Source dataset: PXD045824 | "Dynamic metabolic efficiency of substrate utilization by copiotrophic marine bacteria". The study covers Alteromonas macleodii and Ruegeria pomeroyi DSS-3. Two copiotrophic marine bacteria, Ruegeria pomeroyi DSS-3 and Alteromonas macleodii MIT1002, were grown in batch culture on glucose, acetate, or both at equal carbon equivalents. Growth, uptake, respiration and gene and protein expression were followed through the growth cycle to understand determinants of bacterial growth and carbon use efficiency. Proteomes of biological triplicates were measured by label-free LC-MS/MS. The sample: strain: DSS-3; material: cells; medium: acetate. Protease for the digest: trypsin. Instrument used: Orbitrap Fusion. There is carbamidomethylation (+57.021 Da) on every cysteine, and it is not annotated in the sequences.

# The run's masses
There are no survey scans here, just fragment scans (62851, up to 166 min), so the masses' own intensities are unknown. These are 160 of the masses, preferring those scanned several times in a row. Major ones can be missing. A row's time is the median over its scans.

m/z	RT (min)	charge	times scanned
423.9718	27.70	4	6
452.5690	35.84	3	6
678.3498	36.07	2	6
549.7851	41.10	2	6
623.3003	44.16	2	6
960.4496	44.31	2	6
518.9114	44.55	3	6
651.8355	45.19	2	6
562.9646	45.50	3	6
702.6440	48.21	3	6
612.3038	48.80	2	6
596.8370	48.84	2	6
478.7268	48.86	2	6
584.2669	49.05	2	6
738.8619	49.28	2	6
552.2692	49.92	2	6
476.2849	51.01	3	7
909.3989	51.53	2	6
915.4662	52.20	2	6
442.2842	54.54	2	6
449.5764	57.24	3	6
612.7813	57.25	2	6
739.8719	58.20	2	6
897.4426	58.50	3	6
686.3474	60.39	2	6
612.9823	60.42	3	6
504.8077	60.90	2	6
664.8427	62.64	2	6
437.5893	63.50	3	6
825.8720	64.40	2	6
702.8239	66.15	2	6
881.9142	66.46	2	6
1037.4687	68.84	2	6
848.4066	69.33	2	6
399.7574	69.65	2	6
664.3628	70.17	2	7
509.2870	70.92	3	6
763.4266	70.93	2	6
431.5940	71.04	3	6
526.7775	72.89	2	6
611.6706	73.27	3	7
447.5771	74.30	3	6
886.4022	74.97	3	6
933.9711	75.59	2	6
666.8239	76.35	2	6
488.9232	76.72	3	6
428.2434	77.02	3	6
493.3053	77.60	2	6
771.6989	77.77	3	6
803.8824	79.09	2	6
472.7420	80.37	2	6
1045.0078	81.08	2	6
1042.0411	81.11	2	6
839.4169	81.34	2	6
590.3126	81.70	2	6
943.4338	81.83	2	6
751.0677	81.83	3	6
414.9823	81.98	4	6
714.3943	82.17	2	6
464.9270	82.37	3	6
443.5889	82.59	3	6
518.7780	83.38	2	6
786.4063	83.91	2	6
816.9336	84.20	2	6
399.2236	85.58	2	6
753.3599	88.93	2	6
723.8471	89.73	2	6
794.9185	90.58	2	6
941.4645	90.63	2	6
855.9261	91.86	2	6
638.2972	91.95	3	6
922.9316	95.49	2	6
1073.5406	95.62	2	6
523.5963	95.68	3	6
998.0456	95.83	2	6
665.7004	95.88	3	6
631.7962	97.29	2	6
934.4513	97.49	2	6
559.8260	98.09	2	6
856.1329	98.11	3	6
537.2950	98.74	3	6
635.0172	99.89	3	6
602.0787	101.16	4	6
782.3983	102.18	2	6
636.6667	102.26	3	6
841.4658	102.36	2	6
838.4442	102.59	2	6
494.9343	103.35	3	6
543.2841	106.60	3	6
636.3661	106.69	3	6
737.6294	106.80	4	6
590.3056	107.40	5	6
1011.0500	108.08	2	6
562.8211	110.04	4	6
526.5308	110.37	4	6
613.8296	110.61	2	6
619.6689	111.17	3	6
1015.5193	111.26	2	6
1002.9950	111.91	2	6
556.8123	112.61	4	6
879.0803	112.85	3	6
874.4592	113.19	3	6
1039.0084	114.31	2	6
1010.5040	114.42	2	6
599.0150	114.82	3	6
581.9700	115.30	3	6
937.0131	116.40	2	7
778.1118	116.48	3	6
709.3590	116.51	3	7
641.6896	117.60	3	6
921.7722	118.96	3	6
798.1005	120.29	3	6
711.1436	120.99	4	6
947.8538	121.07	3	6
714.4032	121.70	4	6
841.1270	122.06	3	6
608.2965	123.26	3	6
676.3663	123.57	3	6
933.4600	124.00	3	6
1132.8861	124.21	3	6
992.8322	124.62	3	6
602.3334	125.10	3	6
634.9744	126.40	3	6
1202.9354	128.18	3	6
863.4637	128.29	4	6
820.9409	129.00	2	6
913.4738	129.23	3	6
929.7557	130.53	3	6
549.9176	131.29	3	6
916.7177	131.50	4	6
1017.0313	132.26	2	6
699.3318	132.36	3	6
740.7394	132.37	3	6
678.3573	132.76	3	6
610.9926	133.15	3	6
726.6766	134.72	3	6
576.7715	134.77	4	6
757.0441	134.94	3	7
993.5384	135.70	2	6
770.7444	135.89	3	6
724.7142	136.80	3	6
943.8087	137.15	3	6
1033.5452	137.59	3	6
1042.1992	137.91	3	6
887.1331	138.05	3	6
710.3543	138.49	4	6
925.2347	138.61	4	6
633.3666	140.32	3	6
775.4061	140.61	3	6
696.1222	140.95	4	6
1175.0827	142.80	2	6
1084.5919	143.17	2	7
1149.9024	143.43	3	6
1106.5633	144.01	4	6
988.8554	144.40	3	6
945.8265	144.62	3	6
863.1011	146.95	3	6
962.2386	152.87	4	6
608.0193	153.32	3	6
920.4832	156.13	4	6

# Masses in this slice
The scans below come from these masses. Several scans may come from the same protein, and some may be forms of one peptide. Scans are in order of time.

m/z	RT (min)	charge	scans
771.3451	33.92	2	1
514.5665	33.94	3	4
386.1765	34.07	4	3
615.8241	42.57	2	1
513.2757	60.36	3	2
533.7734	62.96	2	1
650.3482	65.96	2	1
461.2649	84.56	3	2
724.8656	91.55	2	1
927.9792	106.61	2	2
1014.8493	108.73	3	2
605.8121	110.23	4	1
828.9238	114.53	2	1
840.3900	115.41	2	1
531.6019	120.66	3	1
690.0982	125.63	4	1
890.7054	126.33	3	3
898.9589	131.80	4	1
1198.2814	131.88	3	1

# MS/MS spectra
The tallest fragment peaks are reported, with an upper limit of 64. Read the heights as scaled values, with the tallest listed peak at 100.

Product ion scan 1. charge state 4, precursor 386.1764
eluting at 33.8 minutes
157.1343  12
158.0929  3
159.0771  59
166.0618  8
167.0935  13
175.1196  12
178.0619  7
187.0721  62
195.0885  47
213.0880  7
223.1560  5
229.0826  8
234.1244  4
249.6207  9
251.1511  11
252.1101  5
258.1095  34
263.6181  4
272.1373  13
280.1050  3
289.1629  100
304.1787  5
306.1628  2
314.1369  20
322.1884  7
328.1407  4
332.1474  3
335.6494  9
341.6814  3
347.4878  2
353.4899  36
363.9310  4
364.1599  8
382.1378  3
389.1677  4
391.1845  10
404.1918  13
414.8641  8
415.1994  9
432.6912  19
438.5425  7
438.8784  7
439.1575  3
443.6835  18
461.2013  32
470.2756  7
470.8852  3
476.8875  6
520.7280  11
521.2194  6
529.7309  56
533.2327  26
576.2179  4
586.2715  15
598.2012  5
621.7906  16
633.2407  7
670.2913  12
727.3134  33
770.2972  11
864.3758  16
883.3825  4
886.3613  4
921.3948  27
Fragment annotation: 175.12 is y1 | 289.16 is y2 | 404.19 is y3 | 533.23 is y4 | 670.29 is y5 | 335.65 is y5(2+) | 727.31 is y6 | 364.16 is y6(2+) | 864.38 is y7 | 432.69 is y7(2+) | 921.39 is y8 | 461.20 is y8(2+) | 529.73 is y9(2+) | 353.49 is y9(3+) | 586.27 is y10(2+) | 391.18 is y10(3+) | 621.79 is y11(2+) | 414.86 is y11(3+) | 438.54 is y12(3+) | 476.89 is y13(3+) | 229.08 is b2 | 158.09 is y1-NH3 | 272.14 is y2-NH3 | 520.73 is y9-H2O(2+) | 521.22 is y9-NH3(2+) | 159.08 is int. DA-CO | 167.09 is int. HG-CO | 187.07 is int. DA | 195.09 is int. HG | 223.16 is int. IH-CO | 251.15 is int. IH | 252.11 is int. GHG | 258.11 is int. DAA | 322.19 is int. AIH | 332.15 is int. HGH | 382.14 is int. HED | 389.17 is int. HGHG | 439.16 is int. GHED | 415.20 is y11(3+) M+1 | 438.88 is y12(3+) M+1
Best hit: [+42.0106]-ADAAIHGHGHEDNR
Estimated confidence: 99%
Other possibilities: -
Source protein: Cytochrome c oxidase subunit 1 (ctaD, Q5LTN0)

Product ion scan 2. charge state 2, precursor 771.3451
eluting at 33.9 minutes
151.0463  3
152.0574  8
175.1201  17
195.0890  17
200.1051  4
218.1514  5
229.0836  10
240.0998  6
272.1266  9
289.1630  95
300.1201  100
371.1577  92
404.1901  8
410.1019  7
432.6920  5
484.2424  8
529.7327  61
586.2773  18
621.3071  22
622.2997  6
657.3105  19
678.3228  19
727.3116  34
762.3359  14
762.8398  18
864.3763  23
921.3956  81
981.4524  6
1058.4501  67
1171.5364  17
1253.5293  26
Same neutral mass as scan 1, at another charge and at about the same time. The peaks in common include that scan's y2, y3, y6, y7, y7(2+), y8, y9(2+) and y10(2+).
Fragment annotation: 175.12 is y1 | 289.16 is y2 | 404.19 is y3 | 727.31 is y6 | 864.38 is y7 | 432.69 is y7(2+) | 921.40 is y8 | 1058.45 is y9 | 529.73 is y9(2+) | 1171.54 is y10 | 586.28 is y10(2+) | 657.31 is y12(2+) | 229.08 is b2 | 300.12 is b3 | 371.16 is b4 | 484.24 is b5 | 621.31 is b6 | 678.32 is b7 | 1253.53 is b12 | 272.13 is a3 | 762.34 is prec-H2O(2+) | 762.84 is prec-NH3(2+) | 195.09 is int. HG
Best hit: [+42.0106]-ADAAIHGHGHEDNR
Estimated confidence: 99%
Other possibilities: -
Source protein: Cytochrome c oxidase subunit 1 (ctaD, Q5LTN0)

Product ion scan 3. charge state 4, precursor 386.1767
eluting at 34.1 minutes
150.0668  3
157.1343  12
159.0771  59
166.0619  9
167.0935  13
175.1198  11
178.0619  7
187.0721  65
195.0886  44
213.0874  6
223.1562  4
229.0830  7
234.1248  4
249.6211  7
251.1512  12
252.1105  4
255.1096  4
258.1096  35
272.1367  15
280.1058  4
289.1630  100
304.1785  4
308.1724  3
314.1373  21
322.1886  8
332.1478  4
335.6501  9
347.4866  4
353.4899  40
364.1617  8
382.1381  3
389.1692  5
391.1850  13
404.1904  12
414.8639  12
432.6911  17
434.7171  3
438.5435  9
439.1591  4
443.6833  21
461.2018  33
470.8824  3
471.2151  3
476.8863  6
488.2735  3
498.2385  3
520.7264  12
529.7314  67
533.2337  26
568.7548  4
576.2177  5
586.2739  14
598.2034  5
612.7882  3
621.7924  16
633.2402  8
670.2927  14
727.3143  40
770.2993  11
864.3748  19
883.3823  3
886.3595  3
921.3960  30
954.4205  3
Same precursor as scan 1 and at about the same time. Recurring here: scan 1's y9(2+), y9(3+), y10(2+), y10(3+), y11(2+), y11(3+), y12(3+) and y13(3+).
Fragment annotation: 175.12 is y1 | 289.16 is y2 | 404.19 is y3 | 533.23 is y4 | 670.29 is y5 | 335.65 is y5(2+) | 727.31 is y6 | 364.16 is y6(2+) | 864.37 is y7 | 432.69 is y7(2+) | 921.40 is y8 | 461.20 is y8(2+) | 529.73 is y9(2+) | 353.49 is y9(3+) | 586.27 is y10(2+) | 391.19 is y10(3+) | 621.79 is y11(2+) | 414.86 is y11(3+) | 438.54 is y12(3+) | 476.89 is y13(3+) | 229.08 is b2 | 272.14 is y2-NH3 | 520.73 is y9-H2O(2+) | 612.79 is y11-H2O(2+) | 159.08 is int. DA-CO | 167.09 is int. HG-CO | 187.07 is int. DA | 195.09 is int. HG | 223.16 is int. IH-CO | 251.15 is int. IH | 252.11 is int. GHG | 258.11 is int. DAA | 308.17 is int. IHG | 322.19 is int. AIH | 332.15 is int. HGH | 382.14 is int. HED | 389.17 is int. HGHG | 439.16 is int. GHED
Best hit: [+42.0106]-ADAAIHGHGHEDNR
Estimated confidence: 99%
Other possibilities: -
Source protein: Cytochrome c oxidase subunit 1 (ctaD, Q5LTN0)

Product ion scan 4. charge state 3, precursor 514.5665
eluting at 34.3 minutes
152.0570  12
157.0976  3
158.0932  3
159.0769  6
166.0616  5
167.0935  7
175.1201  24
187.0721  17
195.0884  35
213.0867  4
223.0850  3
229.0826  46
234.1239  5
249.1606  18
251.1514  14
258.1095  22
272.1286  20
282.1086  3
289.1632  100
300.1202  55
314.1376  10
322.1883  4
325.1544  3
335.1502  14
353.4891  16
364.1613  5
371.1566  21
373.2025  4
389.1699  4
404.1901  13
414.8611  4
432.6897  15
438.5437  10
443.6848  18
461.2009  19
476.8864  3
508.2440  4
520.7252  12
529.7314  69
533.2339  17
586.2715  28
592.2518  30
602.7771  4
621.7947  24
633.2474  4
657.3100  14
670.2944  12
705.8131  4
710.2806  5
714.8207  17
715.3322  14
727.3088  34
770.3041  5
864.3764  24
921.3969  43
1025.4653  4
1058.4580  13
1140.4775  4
Same neutral mass as scan 3, in a different charge state and at about the same time. Recurring here: that scan's y8, y8(2+), y9(2+), y10(2+), y11(2+), y11(3+), y12(3+) and y13(3+).
Fragment annotation: 175.12 is y1 | 289.16 is y2 | 404.19 is y3 | 533.23 is y4 | 670.29 is y5 | 727.31 is y6 | 364.16 is y6(2+) | 864.38 is y7 | 432.69 is y7(2+) | 921.40 is y8 | 461.20 is y8(2+) | 1058.46 is y9 | 529.73 is y9(2+) | 586.27 is y10(2+) | 621.79 is y11(2+) | 414.86 is y11(3+) | 657.31 is y12(2+) | 438.54 is y12(3+) | 714.82 is y13(2+) | 476.89 is y13(3+) | 229.08 is b2 | 300.12 is b3 | 371.16 is b4 | 158.09 is y1-NH3 | 710.28 is y6-NH3 | 520.73 is y9-H2O(2+) | 705.81 is y13-H2O(2+) | 282.11 is b3-H2O | 272.13 is a3 | 159.08 is int. DA-CO | 167.09 is int. HG-CO | 187.07 is int. DA | 195.09 is int. HG | 251.15 is int. IH | 258.11 is int. DAA | 322.19 is int. AIH | 389.17 is int. HGHG
Best hit: [+42.0106]-ADAAIHGHGHEDNR
Estimated confidence: 99%
Other possibilities: -
Source protein: Cytochrome c oxidase subunit 1 (ctaD, Q5LTN0)

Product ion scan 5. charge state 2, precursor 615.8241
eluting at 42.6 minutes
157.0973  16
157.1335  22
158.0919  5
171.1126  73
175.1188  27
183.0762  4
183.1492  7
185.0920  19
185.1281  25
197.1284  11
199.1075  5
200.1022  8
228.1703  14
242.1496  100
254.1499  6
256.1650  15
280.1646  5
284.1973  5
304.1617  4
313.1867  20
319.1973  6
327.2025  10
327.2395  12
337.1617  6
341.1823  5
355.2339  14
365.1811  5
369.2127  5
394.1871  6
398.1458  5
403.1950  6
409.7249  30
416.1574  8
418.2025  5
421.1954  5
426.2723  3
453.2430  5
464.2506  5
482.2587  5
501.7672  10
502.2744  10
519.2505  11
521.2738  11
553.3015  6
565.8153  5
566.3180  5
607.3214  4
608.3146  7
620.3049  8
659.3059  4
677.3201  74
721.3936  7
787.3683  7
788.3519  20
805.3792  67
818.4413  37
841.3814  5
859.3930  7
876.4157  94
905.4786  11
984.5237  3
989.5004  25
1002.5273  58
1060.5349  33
Fragment annotation: 175.12 is y1 | 304.16 is y2 | 418.20 is y3 | 519.25 is y4 | 620.30 is y5 | 677.32 is y6 | 805.38 is y7 | 403.20 is y7(2+) | 876.42 is y8 | 989.50 is y9 | 1060.53 is y10 | 171.11 is b2 | 242.15 is b3 | 355.23 is b4 | 426.27 is b5 | 158.09 is y1-NH3 | 659.31 is y6-H2O | 787.37 is y7-H2O | 788.35 is y7-NH3 | 394.19 is y7-H2O(2+) | 859.39 is y8-NH3 | 327.24 is a4 | 157.13 is int. AL-CO | 185.13 is int. AL | 200.10 is int. AQ | 256.17 is int. ALA | 284.20 is int. VAL | 313.19 is int. LAQ
Best hit: AVALAQGTTNER
Estimated confidence: 99%
Other possibilities: -
Source protein: Glutamate/aspartate ABC transporter, periplasmic substrate-binding protein (gltI, Q5LQ38)
Probable co-eluting peptide: VKPSPTVAMTAK (2+, m/z 615.35): 228.17 is b2 | 319.20 is y3 | 521.27 is y5 | 721.39 is y7 | 818.44 is y8 | 905.48 is y9 | 1002.53 is y10

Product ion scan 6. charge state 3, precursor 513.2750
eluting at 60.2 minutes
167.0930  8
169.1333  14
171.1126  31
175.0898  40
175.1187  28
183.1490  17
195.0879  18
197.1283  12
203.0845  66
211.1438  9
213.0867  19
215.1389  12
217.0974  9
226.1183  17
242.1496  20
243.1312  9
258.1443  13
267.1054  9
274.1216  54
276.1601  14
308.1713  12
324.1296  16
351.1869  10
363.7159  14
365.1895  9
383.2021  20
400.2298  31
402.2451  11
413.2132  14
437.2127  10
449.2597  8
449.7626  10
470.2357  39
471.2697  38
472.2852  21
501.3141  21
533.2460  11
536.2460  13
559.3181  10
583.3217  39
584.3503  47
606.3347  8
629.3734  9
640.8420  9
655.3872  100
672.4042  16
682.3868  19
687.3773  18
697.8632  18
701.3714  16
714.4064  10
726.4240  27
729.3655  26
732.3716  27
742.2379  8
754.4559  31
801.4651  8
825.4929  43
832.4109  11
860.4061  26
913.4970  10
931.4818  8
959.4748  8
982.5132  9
Fragment annotation: 175.12 is y1 | 536.25 is y4 | 732.37 is y6 | 242.15 is b3 | 606.33 is b6
Best hit: IAGHVQVTPVMETR
Estimated confidence: 90%
Other possibilities: -
Source protein: Pyridoxal-phosphate dependent enzyme family protein (SPO3341, Q5LN71)
Probable co-eluting peptide: LEEQTPDPQVQVR (3+, m/z 513.60): 243.13 is b2 | 402.25 is y3 | 501.31 is y4 | 629.37 is y5 | 726.42 is y6

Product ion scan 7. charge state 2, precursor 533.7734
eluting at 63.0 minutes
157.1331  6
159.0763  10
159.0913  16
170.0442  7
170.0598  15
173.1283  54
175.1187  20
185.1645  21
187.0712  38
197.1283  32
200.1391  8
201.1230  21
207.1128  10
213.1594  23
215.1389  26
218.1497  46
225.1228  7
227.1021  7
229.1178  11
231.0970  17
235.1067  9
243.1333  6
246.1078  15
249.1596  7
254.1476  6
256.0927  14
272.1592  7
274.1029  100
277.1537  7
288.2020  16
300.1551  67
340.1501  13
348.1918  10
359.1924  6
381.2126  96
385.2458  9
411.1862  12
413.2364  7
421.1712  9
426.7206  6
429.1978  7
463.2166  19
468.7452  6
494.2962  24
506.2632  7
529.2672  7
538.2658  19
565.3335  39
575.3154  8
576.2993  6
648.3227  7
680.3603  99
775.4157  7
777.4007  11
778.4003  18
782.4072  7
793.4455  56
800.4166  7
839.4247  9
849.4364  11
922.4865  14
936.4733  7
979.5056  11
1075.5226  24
Fragment annotation: 218.15 is y2 | 381.21 is y3 | 494.30 is y4 | 565.33 is y5 | 680.36 is y6 | 793.45 is y7 | 922.49 is y8 | 979.51 is y9 | 274.10 is b3 | 200.14 is y2-H2O | 201.12 is y2-NH3 | 256.09 is b3-H2O | 246.11 is a3 | 159.08 is int. GE-CO | 187.07 is int. GE | 207.11 is int. YA-CO | 215.14 is int. EI-CO | 225.12 is int. EI-H2O | 229.12 is int. ID | 235.11 is int. YA | 243.13 is int. EI | 249.16 is int. IY-CO | 277.15 is int. IY | 300.16 is int. GEI | 348.19 is int. AIY | 413.24 is int. IDAI | 429.20 is int. EIDA | 463.22 is int. DAIY
Best hit: SGEIDAIYAK
Estimated confidence: 99%
Other possibilities: -
Source protein: Glutamate/aspartate ABC transporter, periplasmic substrate-binding protein (gltI, Q5LQ38)

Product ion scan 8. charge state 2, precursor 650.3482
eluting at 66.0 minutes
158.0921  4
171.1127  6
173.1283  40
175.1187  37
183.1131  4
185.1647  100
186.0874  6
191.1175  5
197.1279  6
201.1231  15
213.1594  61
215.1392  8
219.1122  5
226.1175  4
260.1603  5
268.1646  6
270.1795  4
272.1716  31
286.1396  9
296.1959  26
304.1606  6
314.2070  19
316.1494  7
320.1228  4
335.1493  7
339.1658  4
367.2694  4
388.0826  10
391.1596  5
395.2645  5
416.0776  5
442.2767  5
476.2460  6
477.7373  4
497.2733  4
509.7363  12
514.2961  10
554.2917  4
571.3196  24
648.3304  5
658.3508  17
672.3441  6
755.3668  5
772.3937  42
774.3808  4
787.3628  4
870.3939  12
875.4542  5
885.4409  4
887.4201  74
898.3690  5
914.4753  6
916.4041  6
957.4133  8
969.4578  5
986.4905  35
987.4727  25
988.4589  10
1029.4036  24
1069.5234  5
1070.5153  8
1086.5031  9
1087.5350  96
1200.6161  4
Fragment annotation: 175.12 is y1 | 304.16 is y2 | 514.30 is y4 | 571.32 is y5 | 658.35 is y6 | 772.39 is y7 | 887.42 is y8 | 986.49 is y9 | 1087.54 is y10 | 1200.62 is y11 | 213.16 is b2 | 314.21 is b3 | 158.09 is y1-NH3 | 497.27 is y4-NH3 | 554.29 is y5-NH3 | 755.37 is y7-NH3 | 870.39 is y8-NH3 | 969.46 is y9-NH3 | 1069.52 is y10-H2O | 1070.52 is y10-NH3 | 296.20 is b3-H2O | 395.26 is b4-H2O | 185.16 is a2 | 173.13 is int. TV-CO | 183.11 is int. TV-H2O | 197.13 is int. IT-H2O | 201.12 is int. TV | 215.14 is int. IT | 268.16 is int. GPL | 316.15 is int. TVD
Best hit: VITVDNSGPLER
Estimated confidence: 99%
Other possibilities: -
Source protein: Ribose 1,5-bisphosphate phosphokinase PhnN (phnN, Q5LW68)

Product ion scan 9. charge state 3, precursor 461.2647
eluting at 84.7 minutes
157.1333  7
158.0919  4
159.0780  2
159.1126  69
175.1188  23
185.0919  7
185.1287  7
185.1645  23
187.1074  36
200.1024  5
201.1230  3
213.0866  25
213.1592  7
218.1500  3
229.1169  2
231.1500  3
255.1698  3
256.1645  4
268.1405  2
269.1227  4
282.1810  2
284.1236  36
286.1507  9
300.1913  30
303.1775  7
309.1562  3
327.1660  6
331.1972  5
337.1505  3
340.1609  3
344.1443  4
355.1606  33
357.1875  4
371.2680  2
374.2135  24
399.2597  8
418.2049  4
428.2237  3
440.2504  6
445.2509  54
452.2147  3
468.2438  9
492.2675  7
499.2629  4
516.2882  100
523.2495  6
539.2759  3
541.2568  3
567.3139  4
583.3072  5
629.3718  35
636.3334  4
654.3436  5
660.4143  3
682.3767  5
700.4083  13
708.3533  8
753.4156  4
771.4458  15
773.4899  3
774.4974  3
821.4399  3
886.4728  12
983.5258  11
Fragment annotation: 175.12 is y1 | 303.18 is y2 | 374.21 is y3 | 445.25 is y4 | 516.29 is y5 | 629.37 is y6 | 700.41 is y7 | 771.45 is y8 | 886.47 is y9 | 983.53 is y10 | 492.27 is y10(2+) | 187.11 is b2 | 300.19 is b3 | 399.26 is b4 | 682.38 is b7 | 753.42 is b8 | 158.09 is y1-NH3 | 286.15 is y2-NH3 | 357.19 is y3-NH3 | 428.22 is y4-NH3 | 499.26 is y5-NH3 | 282.18 is b3-H2O | 159.11 is a2 | 157.13 is int. AI-CO | 185.09 is int. PD-CO | 185.13 is int. AI | 185.16 is int. VL-CO | 200.10 is int. AQ | 213.09 is int. PD | 213.16 is int. VL | 256.16 is int. AAI | 284.12 is int. PDA | 355.16 is int. PDAA | 468.24 is int. PDAAI
Best hit: SVLVPDAAIAAAQR
Estimated confidence: 99%
Other possibilities: -
Source protein: Pyridoxal-phosphate dependent enzyme family protein (SPO3341, Q5LN71)

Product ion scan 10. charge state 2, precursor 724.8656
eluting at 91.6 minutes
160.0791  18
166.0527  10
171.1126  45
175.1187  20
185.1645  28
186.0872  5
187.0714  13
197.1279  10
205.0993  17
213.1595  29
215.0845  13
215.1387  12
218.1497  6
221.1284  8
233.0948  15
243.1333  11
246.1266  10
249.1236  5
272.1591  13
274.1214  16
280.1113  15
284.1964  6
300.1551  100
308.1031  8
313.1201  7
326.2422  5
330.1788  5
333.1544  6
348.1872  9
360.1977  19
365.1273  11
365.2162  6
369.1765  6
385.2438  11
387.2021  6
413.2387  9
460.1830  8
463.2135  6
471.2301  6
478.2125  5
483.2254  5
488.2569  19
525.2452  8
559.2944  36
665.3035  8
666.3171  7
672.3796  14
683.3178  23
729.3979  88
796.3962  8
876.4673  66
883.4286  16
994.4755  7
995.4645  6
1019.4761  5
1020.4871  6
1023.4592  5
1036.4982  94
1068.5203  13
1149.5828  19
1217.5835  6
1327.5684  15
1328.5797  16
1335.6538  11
Fragment annotation: 175.12 is y1 | 360.20 is y4 | 488.26 is y5 | 559.29 is y6 | 672.38 is y7 | 729.40 is y8 | 876.47 is y9 | 1036.50 is y10 | 1149.58 is y11 | 1335.65 is y13 | 171.11 is b2 | 300.16 is b3 | 413.24 is b4 | 471.23 is y5-NH3 | 1019.48 is y10-NH3 | 272.16 is a3 | 385.24 is a4 | 186.09 is int. QG | 187.07 is int. GE | 215.14 is int. EI-CO | 243.13 is int. EI | 246.13 is int. IC-CO | 274.12 is int. IC | 365.13 is int. CFG | 460.18 is int. GEIC | 478.21 is int. ICFG | 1020.49 is y10-NH3 M+1
Best hit: IGEICFGLAQGGAR
Estimated confidence: 99%
Other possibilities: -
Source protein: Pyridoxal-phosphate dependent enzyme family protein (SPO3341, Q5LN71)

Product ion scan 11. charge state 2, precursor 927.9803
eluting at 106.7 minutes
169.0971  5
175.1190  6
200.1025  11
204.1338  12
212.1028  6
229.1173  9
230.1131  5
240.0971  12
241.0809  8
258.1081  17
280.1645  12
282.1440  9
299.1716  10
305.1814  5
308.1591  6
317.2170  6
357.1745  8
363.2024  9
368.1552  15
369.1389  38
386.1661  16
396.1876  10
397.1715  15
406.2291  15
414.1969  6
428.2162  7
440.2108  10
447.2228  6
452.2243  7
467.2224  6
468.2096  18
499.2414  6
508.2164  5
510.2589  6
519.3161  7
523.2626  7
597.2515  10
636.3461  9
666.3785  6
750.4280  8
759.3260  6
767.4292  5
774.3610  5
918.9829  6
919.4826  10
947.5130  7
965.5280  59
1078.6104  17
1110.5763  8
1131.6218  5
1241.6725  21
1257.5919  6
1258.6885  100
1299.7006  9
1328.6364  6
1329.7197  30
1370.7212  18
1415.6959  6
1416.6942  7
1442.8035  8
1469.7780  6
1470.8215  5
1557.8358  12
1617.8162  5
Fragment annotation: 305.18 is y3 | 406.23 is y4 | 519.32 is y5 | 666.38 is y6 | 767.43 is y7 | 965.53 is y9 | 1078.61 is y10 | 1241.67 is y11 | 1370.72 is y12 | 1469.78 is y13 | 258.11 is b2 | 386.17 is b3 | 947.51 is y9-H2O | 240.10 is b2-H2O | 241.08 is b2-NH3 | 368.16 is b3-H2O | 369.14 is b3-NH3 | 467.22 is b4-H2O | 468.21 is b4-NH3 | 597.25 is b5-NH3 | 759.33 is b6-H2O | 230.11 is a2 | 229.12 is int. VE | 357.17 is int. EQV | 447.22 is int. PTTF
Best hit: QEQVEYLPTTFITGTK
Estimated confidence: 98%
Other possibilities: -
Source protein: Glutamate/aspartate ABC transporter, periplasmic substrate-binding protein (gltI, Q5LQ38)

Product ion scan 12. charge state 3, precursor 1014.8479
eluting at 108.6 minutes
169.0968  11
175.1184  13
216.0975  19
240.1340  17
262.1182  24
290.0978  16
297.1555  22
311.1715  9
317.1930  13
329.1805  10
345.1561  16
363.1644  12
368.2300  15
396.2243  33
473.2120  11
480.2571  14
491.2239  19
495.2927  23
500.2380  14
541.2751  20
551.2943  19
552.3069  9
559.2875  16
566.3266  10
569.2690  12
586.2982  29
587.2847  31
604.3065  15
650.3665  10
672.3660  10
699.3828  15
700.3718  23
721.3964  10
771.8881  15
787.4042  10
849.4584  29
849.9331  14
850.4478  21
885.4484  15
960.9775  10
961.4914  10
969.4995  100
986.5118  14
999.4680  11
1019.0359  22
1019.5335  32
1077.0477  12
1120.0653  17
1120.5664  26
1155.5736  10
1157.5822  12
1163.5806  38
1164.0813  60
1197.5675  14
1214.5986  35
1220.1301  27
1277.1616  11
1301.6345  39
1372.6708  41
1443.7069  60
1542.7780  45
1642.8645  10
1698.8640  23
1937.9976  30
Fragment annotation: 175.12 is y1 | 317.19 is y3 | 480.26 is y4 | 551.29 is y5 | 650.37 is y6 | 721.40 is y7 | 849.46 is y9 | 986.51 is y10 | 1157.58 is y12 | 1214.60 is y13 | 1301.63 is y14 | 1372.67 is y15 | 1443.71 is y16 | 1542.78 is y17 | 771.89 is y17(2+) | 1698.86 is y19 | 849.93 is y19(2+) | 885.45 is y20(2+) | 1938.00 is y22 | 969.50 is y22(2+) | 1019.04 is y23(2+) | 1120.07 is y25(2+) | 1163.58 is y26(2+) | 1220.13 is y27(2+) | 491.22 is b5 | 604.31 is b6 | 1197.57 is y13-NH3 | 960.98 is y22-NH3(2+) | 473.21 is b5-H2O | 586.30 is b6-H2O | 587.28 is b6-NH3 | 699.38 is b7-H2O | 700.37 is b7-NH3 | 787.40 is b8-NH3 | 169.10 is int. PA | 216.10 is int. NT | 240.13 is int. PAA | 262.12 is int. FN | 290.10 is int. SSD | 297.16 is int. PAAG | 311.17 is int. NTL-H2O | 329.18 is int. NTL | 345.16 is int. FNT-H2O | 363.16 is int. FNT | 396.22 is int. PAAGV | 495.29 is int. PAAGVV | 1019.53 is y23(2+) M+1 | 1120.57 is y25(2+) M+1 | 1164.08 is y26(2+) M+1
Best hit: GAFNTLLSSDVPAAGVVAASGGNHGAAVAYAAR
Estimated confidence: 99%
Other possibilities: -
Source protein: Pyridoxal-phosphate dependent enzyme family protein (SPO3341, Q5LN71)

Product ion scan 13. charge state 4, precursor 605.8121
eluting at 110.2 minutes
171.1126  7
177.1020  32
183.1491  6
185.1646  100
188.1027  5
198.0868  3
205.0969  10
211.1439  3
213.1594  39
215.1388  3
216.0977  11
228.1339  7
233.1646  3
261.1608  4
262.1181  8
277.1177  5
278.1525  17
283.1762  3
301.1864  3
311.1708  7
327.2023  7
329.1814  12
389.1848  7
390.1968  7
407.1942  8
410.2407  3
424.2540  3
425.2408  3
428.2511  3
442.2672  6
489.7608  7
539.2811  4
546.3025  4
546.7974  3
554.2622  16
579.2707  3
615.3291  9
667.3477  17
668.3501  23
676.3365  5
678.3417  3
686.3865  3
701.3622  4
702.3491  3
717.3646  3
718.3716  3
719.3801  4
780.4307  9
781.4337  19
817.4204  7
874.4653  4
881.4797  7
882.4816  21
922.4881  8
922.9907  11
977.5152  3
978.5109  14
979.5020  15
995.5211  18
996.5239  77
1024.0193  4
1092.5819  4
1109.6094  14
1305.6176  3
Fragment annotation: 539.28 is y5 | 676.34 is y6 | 1305.62 is y11 | 717.36 is y12(2+) | 817.42 is y14(2+) | 922.49 is y16(2+) | 615.33 is y16(3+) | 205.10 is b2 | 262.12 is b3 | 177.10 is a2 | 922.99 is y16(2+) M+1
Best hit: GFGLSDPLSLKLEQMQHTGSFK
Estimated confidence: 90%
Other possibilities: -
Source protein: Pyridoxal-phosphate dependent enzyme family protein (SPO3341, Q5LN71)
Probable co-eluting peptide: VLNTLLFEMK (2+, m/z 604.34): 213.16 is b2 | 278.15 is y2 | 327.20 is b3 | 407.19 is y3 | 428.25 is b4 | 554.26 is y4 | 667.35 is y5 | 780.43 is y6 | 881.48 is y7 | 995.52 is y8

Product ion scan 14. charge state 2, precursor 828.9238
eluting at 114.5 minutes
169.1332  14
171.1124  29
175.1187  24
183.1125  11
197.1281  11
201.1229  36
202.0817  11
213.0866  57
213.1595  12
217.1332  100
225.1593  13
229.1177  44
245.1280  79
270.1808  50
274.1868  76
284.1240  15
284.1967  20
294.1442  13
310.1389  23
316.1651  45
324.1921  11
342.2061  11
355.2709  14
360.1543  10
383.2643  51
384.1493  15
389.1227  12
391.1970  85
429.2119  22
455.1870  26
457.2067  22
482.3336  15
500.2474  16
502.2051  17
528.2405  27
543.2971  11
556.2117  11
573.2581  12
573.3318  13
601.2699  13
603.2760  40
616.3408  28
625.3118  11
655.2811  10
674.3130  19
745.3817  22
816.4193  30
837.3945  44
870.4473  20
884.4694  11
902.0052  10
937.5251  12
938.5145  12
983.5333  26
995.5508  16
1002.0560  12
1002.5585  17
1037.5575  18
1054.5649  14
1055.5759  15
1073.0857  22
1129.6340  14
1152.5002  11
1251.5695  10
Fragment annotation: 294.14 is y3 | 391.20 is y4 | 603.28 is y6 | 674.31 is y7 | 171.11 is b2 | 270.18 is b3 | 383.26 is b4 | 482.33 is b5 | 870.45 is b9 | 983.53 is b10 | 1054.56 is b11 | 355.27 is a4 | 284.12 is int. APD | 284.20 is int. AVL | 310.14 is int. PDP | 316.17 is int. PFA | 360.15 is int. DPF | 389.12 is int. CGGN | 457.21 is int. PDPF | 528.24 is int. PDPFA | 1055.58 is b11 M+1
Best hit: VAVLVCGGNIAPDPFAG
Estimated confidence: 99%
Other possibilities: -
Source protein: Pyridoxal-phosphate dependent enzyme family protein (SPO3341, Q5LN71)

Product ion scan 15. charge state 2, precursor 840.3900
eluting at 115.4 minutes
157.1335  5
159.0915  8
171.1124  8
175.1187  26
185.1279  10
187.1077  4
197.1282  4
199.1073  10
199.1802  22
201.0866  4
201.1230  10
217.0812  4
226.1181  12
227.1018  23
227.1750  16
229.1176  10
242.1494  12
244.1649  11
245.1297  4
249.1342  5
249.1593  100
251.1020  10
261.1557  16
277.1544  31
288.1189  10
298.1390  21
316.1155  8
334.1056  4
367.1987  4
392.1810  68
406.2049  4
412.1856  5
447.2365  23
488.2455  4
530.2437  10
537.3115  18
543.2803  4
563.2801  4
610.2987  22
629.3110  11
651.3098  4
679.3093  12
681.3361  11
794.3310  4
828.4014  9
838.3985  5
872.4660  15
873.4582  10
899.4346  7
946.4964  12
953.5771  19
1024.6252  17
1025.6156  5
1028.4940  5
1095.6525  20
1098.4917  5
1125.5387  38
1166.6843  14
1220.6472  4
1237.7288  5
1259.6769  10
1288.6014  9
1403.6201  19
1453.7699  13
Fragment annotation: 261.16 is y2 | 447.24 is y3 | 610.30 is y4 | 681.34 is y5 | 828.40 is y6 | 899.43 is y7 | 1028.49 is y8 | 1125.54 is y9 | 563.28 is y9(2+) | 1288.60 is y10 | 1403.62 is y11 | 277.15 is b2 | 392.18 is b3 | 249.16 is a2 | 199.11 is int. PE-CO | 201.09 is int. EA | 201.12 is int. ID-CO | 227.10 is int. PE | 229.12 is int. ID | 298.14 is int. PEA | 679.31 is int. PEAFAY | 159.09 is imm. W
Best hit: YIDYPEAFAYWNK
Estimated confidence: 99%
Other possibilities: -
Source protein: Cytochrome c oxidase subunit 1 (ctaD, Q5LTN0)

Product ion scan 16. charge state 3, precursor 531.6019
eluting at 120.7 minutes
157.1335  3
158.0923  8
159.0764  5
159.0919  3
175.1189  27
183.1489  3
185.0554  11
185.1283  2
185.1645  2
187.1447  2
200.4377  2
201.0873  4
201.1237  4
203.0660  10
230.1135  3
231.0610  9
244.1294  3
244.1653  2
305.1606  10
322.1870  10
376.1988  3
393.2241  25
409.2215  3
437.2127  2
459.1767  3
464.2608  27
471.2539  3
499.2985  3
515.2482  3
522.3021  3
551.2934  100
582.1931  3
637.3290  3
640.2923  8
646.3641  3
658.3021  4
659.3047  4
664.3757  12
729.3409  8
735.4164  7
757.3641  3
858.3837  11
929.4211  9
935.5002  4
Fragment annotation: 175.12 is y1 | 322.19 is y2 | 393.22 is y3 | 464.26 is y4 | 551.29 is y5 | 664.38 is y6 | 735.42 is y7 | 935.50 is y9 | 231.06 is b2 | 459.18 is b4 | 658.30 is b6 | 729.34 is b7 | 858.38 is b8 | 929.42 is b9 | 158.09 is y1-NH3 | 305.16 is y2-NH3 | 376.20 is y3-NH3 | 646.36 is y6-H2O | 640.29 is b6-H2O | 203.07 is a2 | 157.13 is int. AL-CO | 159.08 is int. SA | 185.13 is int. AL | 201.09 is int. AE | 201.12 is int. LS | 230.11 is int. SAA | 244.13 is int. DK
Best hit: DDLDKAAEALSAAFR
Estimated confidence: 99%
Other possibilities: -
Source protein: Globin domain protein (SPO3329, Q5LN83)

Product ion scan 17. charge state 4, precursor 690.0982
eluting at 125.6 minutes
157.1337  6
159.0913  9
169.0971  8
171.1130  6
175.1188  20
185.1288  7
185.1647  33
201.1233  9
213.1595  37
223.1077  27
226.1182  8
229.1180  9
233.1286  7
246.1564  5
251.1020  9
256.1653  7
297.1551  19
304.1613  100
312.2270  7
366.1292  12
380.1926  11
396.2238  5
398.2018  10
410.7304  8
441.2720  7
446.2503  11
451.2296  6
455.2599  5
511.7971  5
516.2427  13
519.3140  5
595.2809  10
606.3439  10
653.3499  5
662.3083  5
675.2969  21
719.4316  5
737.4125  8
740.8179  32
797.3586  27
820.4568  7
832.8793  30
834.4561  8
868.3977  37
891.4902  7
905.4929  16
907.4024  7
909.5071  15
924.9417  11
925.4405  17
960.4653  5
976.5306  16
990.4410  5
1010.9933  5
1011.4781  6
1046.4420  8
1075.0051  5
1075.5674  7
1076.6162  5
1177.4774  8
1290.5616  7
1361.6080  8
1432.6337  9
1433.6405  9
Fragment annotation: 175.12 is y1 | 304.16 is y2 | 516.24 is y4 | 595.28 is y10(2+) | 675.30 is y11(2+) | 740.82 is y12(2+) | 797.36 is y13(2+) | 832.88 is y14(2+) | 868.40 is y15(2+) | 924.94 is y16(2+) | 960.47 is y17(2+) | 1010.99 is y18(2+) | 1075.01 is y20(2+) | 213.16 is b2 | 312.23 is b3 | 441.27 is b4 | 737.41 is b8 | 909.51 is b10 | 820.46 is b9-H2O | 891.49 is b10-H2O | 185.16 is a2 | 157.13 is int. AL-CO | 169.10 is int. PA | 185.13 is int. AL | 201.12 is int. VE-CO | 226.12 is int. PAG | 229.12 is int. VE | 256.17 is int. ALA | 297.16 is int. PAGA | 398.20 is int. PAGAT | 925.44 is y16(2+) M+1
Best hit: VLVEPAGATALAALMCGAYRPEPDER
Estimated confidence: 99%
Other possibilities: -
Source protein: Pyridoxal-phosphate dependent enzyme family protein (SPO3341, Q5LN71)
Probable co-eluting peptide: SYDAGVTPAQVAADISTSLAK (3+, m/z 689.02): 251.10 is b2 | 366.13 is b3 | 519.31 is y5 | 606.34 is y6 | 719.43 is y7 | 834.46 is y8 | 905.49 is y9 | 976.53 is y10

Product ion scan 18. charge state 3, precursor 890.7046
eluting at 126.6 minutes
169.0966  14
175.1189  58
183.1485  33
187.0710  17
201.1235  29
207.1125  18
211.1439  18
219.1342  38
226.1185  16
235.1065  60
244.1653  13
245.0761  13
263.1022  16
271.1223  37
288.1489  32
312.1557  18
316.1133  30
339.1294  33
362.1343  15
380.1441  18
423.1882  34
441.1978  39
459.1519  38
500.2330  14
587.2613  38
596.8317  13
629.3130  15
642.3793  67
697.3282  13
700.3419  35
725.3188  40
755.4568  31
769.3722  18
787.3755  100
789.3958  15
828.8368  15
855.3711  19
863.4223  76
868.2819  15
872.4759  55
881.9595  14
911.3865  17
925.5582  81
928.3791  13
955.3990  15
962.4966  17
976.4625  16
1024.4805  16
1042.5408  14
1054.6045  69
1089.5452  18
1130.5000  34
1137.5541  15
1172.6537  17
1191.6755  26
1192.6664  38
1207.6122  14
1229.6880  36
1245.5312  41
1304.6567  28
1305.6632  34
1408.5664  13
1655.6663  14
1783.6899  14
Fragment annotation: 219.13 is y2 | 1655.67 is y14 | 288.15 is b2 | 587.26 is b5 | 700.34 is b6 | 787.38 is b7 | 1130.50 is b10 | 1245.53 is b11 | 1408.57 is b12 | 1783.69 is b15 | 201.12 is y2-H2O | 271.12 is b2-NH3 | 769.37 is b7-H2O | 316.11 is int. DEA | 362.13 is int. YTD-H2O | 380.14 is int. YTD | 459.15 is int. PMDD | 500.23 is int. PSDLS
Best hit: MRPSDLSPMDDYMDEAAYTDFIS
Estimated confidence: 90%
Other possibilities: -
Source protein: Glycine cleavage system H protein (gcvH-1, Q5LV24)

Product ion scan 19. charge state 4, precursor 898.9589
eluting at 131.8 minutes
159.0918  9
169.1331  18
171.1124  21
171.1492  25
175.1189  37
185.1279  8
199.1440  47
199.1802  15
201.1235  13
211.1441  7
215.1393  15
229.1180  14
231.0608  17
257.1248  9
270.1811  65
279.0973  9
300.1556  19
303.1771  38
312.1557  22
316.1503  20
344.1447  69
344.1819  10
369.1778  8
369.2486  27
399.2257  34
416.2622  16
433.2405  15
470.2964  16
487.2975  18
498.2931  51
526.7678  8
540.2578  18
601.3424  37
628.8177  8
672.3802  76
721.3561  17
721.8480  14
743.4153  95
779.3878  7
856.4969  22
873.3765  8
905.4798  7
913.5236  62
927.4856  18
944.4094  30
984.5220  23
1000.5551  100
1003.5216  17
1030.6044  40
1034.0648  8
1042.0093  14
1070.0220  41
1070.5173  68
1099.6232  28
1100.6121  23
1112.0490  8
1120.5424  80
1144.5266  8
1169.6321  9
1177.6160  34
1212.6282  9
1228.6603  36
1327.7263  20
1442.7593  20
Fragment annotation: 175.12 is y1 | 303.18 is y3 | 416.26 is y4 | 487.30 is y5 | 601.34 is y6 | 672.38 is y7 | 743.42 is y8 | 856.50 is y9 | 913.52 is y10 | 1000.56 is y11 | 1099.62 is y12 | 1228.66 is y13 | 1327.73 is y14 | 1442.76 is y15 | 984.52 is y21(2+) | 199.14 is b2 | 270.18 is b3 | 369.25 is b4 | 498.29 is b5 | 171.15 is a2 | 470.30 is a5 | 171.11 is int. VA | 185.13 is int. AL | 201.12 is int. VE-CO | 215.14 is int. LT | 229.12 is int. VE | 257.12 is int. NAA | 300.16 is int. AVE | 312.16 is int. PVD | 316.15 is int. EVS | 344.14 is int. DVE | 369.18 is int. GPVD | 399.23 is int. VAVE
Best hit: VVAVEPETSCALNAALTNGGPVDVEVSGIAANALGAR
Estimated confidence: 99%
Other possibilities: -
Source protein: Pyridoxal-phosphate dependent enzyme family protein (SPO3341, Q5LN71)

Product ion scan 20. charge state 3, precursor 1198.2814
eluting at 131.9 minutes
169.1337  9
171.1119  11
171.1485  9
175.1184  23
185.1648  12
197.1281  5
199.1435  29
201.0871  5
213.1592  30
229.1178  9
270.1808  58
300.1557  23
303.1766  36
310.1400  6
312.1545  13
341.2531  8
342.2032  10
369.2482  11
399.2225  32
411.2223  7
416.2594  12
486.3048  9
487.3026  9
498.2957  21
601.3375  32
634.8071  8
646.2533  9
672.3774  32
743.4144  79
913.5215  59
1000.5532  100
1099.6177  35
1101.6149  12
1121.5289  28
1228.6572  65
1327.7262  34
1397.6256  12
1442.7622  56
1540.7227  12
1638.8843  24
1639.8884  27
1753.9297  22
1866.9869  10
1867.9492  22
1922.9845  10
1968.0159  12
Same neutral mass as scan 19, in a different charge state and at about the same time. The peaks in common include that scan's y7, y8, y10, y11, y12, y13, y14 and y15.
Fragment annotation: 175.12 is y1 | 303.18 is y3 | 416.26 is y4 | 487.30 is y5 | 601.34 is y6 | 672.38 is y7 | 743.41 is y8 | 913.52 is y10 | 1000.55 is y11 | 1099.62 is y12 | 1228.66 is y13 | 1327.73 is y14 | 1442.76 is y15 | 1638.88 is y17 | 1866.99 is y20 | 1968.02 is y21 | 199.14 is b2 | 270.18 is b3 | 369.25 is b4 | 498.30 is b5 | 171.15 is a2 | 341.25 is a4 | 169.13 is int. PV-CO | 171.11 is int. VA | 197.13 is int. PV | 229.12 is int. VE | 300.16 is int. AVE | 312.15 is int. PVD | 399.22 is int. VAVE | 411.22 is int. PVDV | 646.25 is int. PETSCA | 1639.89 is y17 M+1
Best hit: VVAVEPETSCALNAALTNGGPVDVEVSGIAANALGAR
Estimated confidence: 99%
Other possibilities: -
Source protein: Pyridoxal-phosphate dependent enzyme family protein (SPO3341, Q5LN71)

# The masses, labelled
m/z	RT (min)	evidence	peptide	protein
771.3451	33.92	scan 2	[+42.0106]-ADAAIHGHGHEDNR	ctaD
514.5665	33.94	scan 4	[+42.0106]-ADAAIHGHGHEDNR	ctaD
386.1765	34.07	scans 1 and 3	[+42.0106]-ADAAIHGHGHEDNR	ctaD
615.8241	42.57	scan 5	AVALAQGTTNER	gltI
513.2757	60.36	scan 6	IAGHVQVTPVMETR	Pyridoxal-phosphate dependent enzyme family protein (Q5LN71)
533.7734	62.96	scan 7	SGEIDAIYAK	gltI
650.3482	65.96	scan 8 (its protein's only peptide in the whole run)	VITVDNSGPLER	phnN (rests on one peptide)
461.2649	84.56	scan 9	SVLVPDAAIAAAQR	Pyridoxal-phosphate dependent enzyme family protein (Q5LN71)
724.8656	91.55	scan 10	IGEICFGLAQGGAR	Pyridoxal-phosphate dependent enzyme family protein (Q5LN71)
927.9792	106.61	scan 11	QEQVEYLPTTFITGTK	gltI
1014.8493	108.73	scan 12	GAFNTLLSSDVPAAGVVAASGGNHGAAVAYAAR	Pyridoxal-phosphate dependent enzyme family protein (Q5LN71)
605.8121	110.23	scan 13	GFGLSDPLSLKLEQMQHTGSFK	Pyridoxal-phosphate dependent enzyme family protein (Q5LN71)
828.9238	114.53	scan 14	VAVLVCGGNIAPDPFAG	Pyridoxal-phosphate dependent enzyme family protein (Q5LN71)
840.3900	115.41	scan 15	YIDYPEAFAYWNK	ctaD
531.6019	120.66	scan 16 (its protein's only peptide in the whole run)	DDLDKAAEALSAAFR	Globin domain protein (Q5LN83) (rests on one peptide)
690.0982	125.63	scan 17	VLVEPAGATALAALMCGAYRPEPDER	Pyridoxal-phosphate dependent enzyme family protein (Q5LN71)
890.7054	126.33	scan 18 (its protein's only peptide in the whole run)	MRPSDLSPMDDYMDEAAYTDFIS	gcvH-1 (rests on one peptide)
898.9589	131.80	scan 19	VVAVEPETSCALNAALTNGGPVDVEVSGIAANALGAR	Pyridoxal-phosphate dependent enzyme family protein (Q5LN71)
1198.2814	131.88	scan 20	VVAVEPETSCALNAALTNGGPVDVEVSGIAANALGAR	Pyridoxal-phosphate dependent enzyme family protein (Q5LN71)

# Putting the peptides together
- Scans 1, 2, 3, 4 and 15: 2 peptides of Cytochrome c oxidase subunit 1 (ctaD, Q5LTN0). These scans cover residues 2-15 and 469-481 of its 552 residues.
- Scans 5, 7 and 11: 3 peptides of Glutamate/aspartate ABC transporter, periplasmic substrate-binding protein (gltI, Q5LQ38). These scans cover residues 116-131, 150-161 and 254-263 of its 287 residues.
- Scans 6, 9, 10, 12, 13, 14, 17, 19 and 20: 8 peptides of Pyridoxal-phosphate dependent enzyme family protein (SPO3341, Q5LN71). These scans cover residues 14-49, 52-84, 191-227, 229-256 and 264-306 of its 306 residues.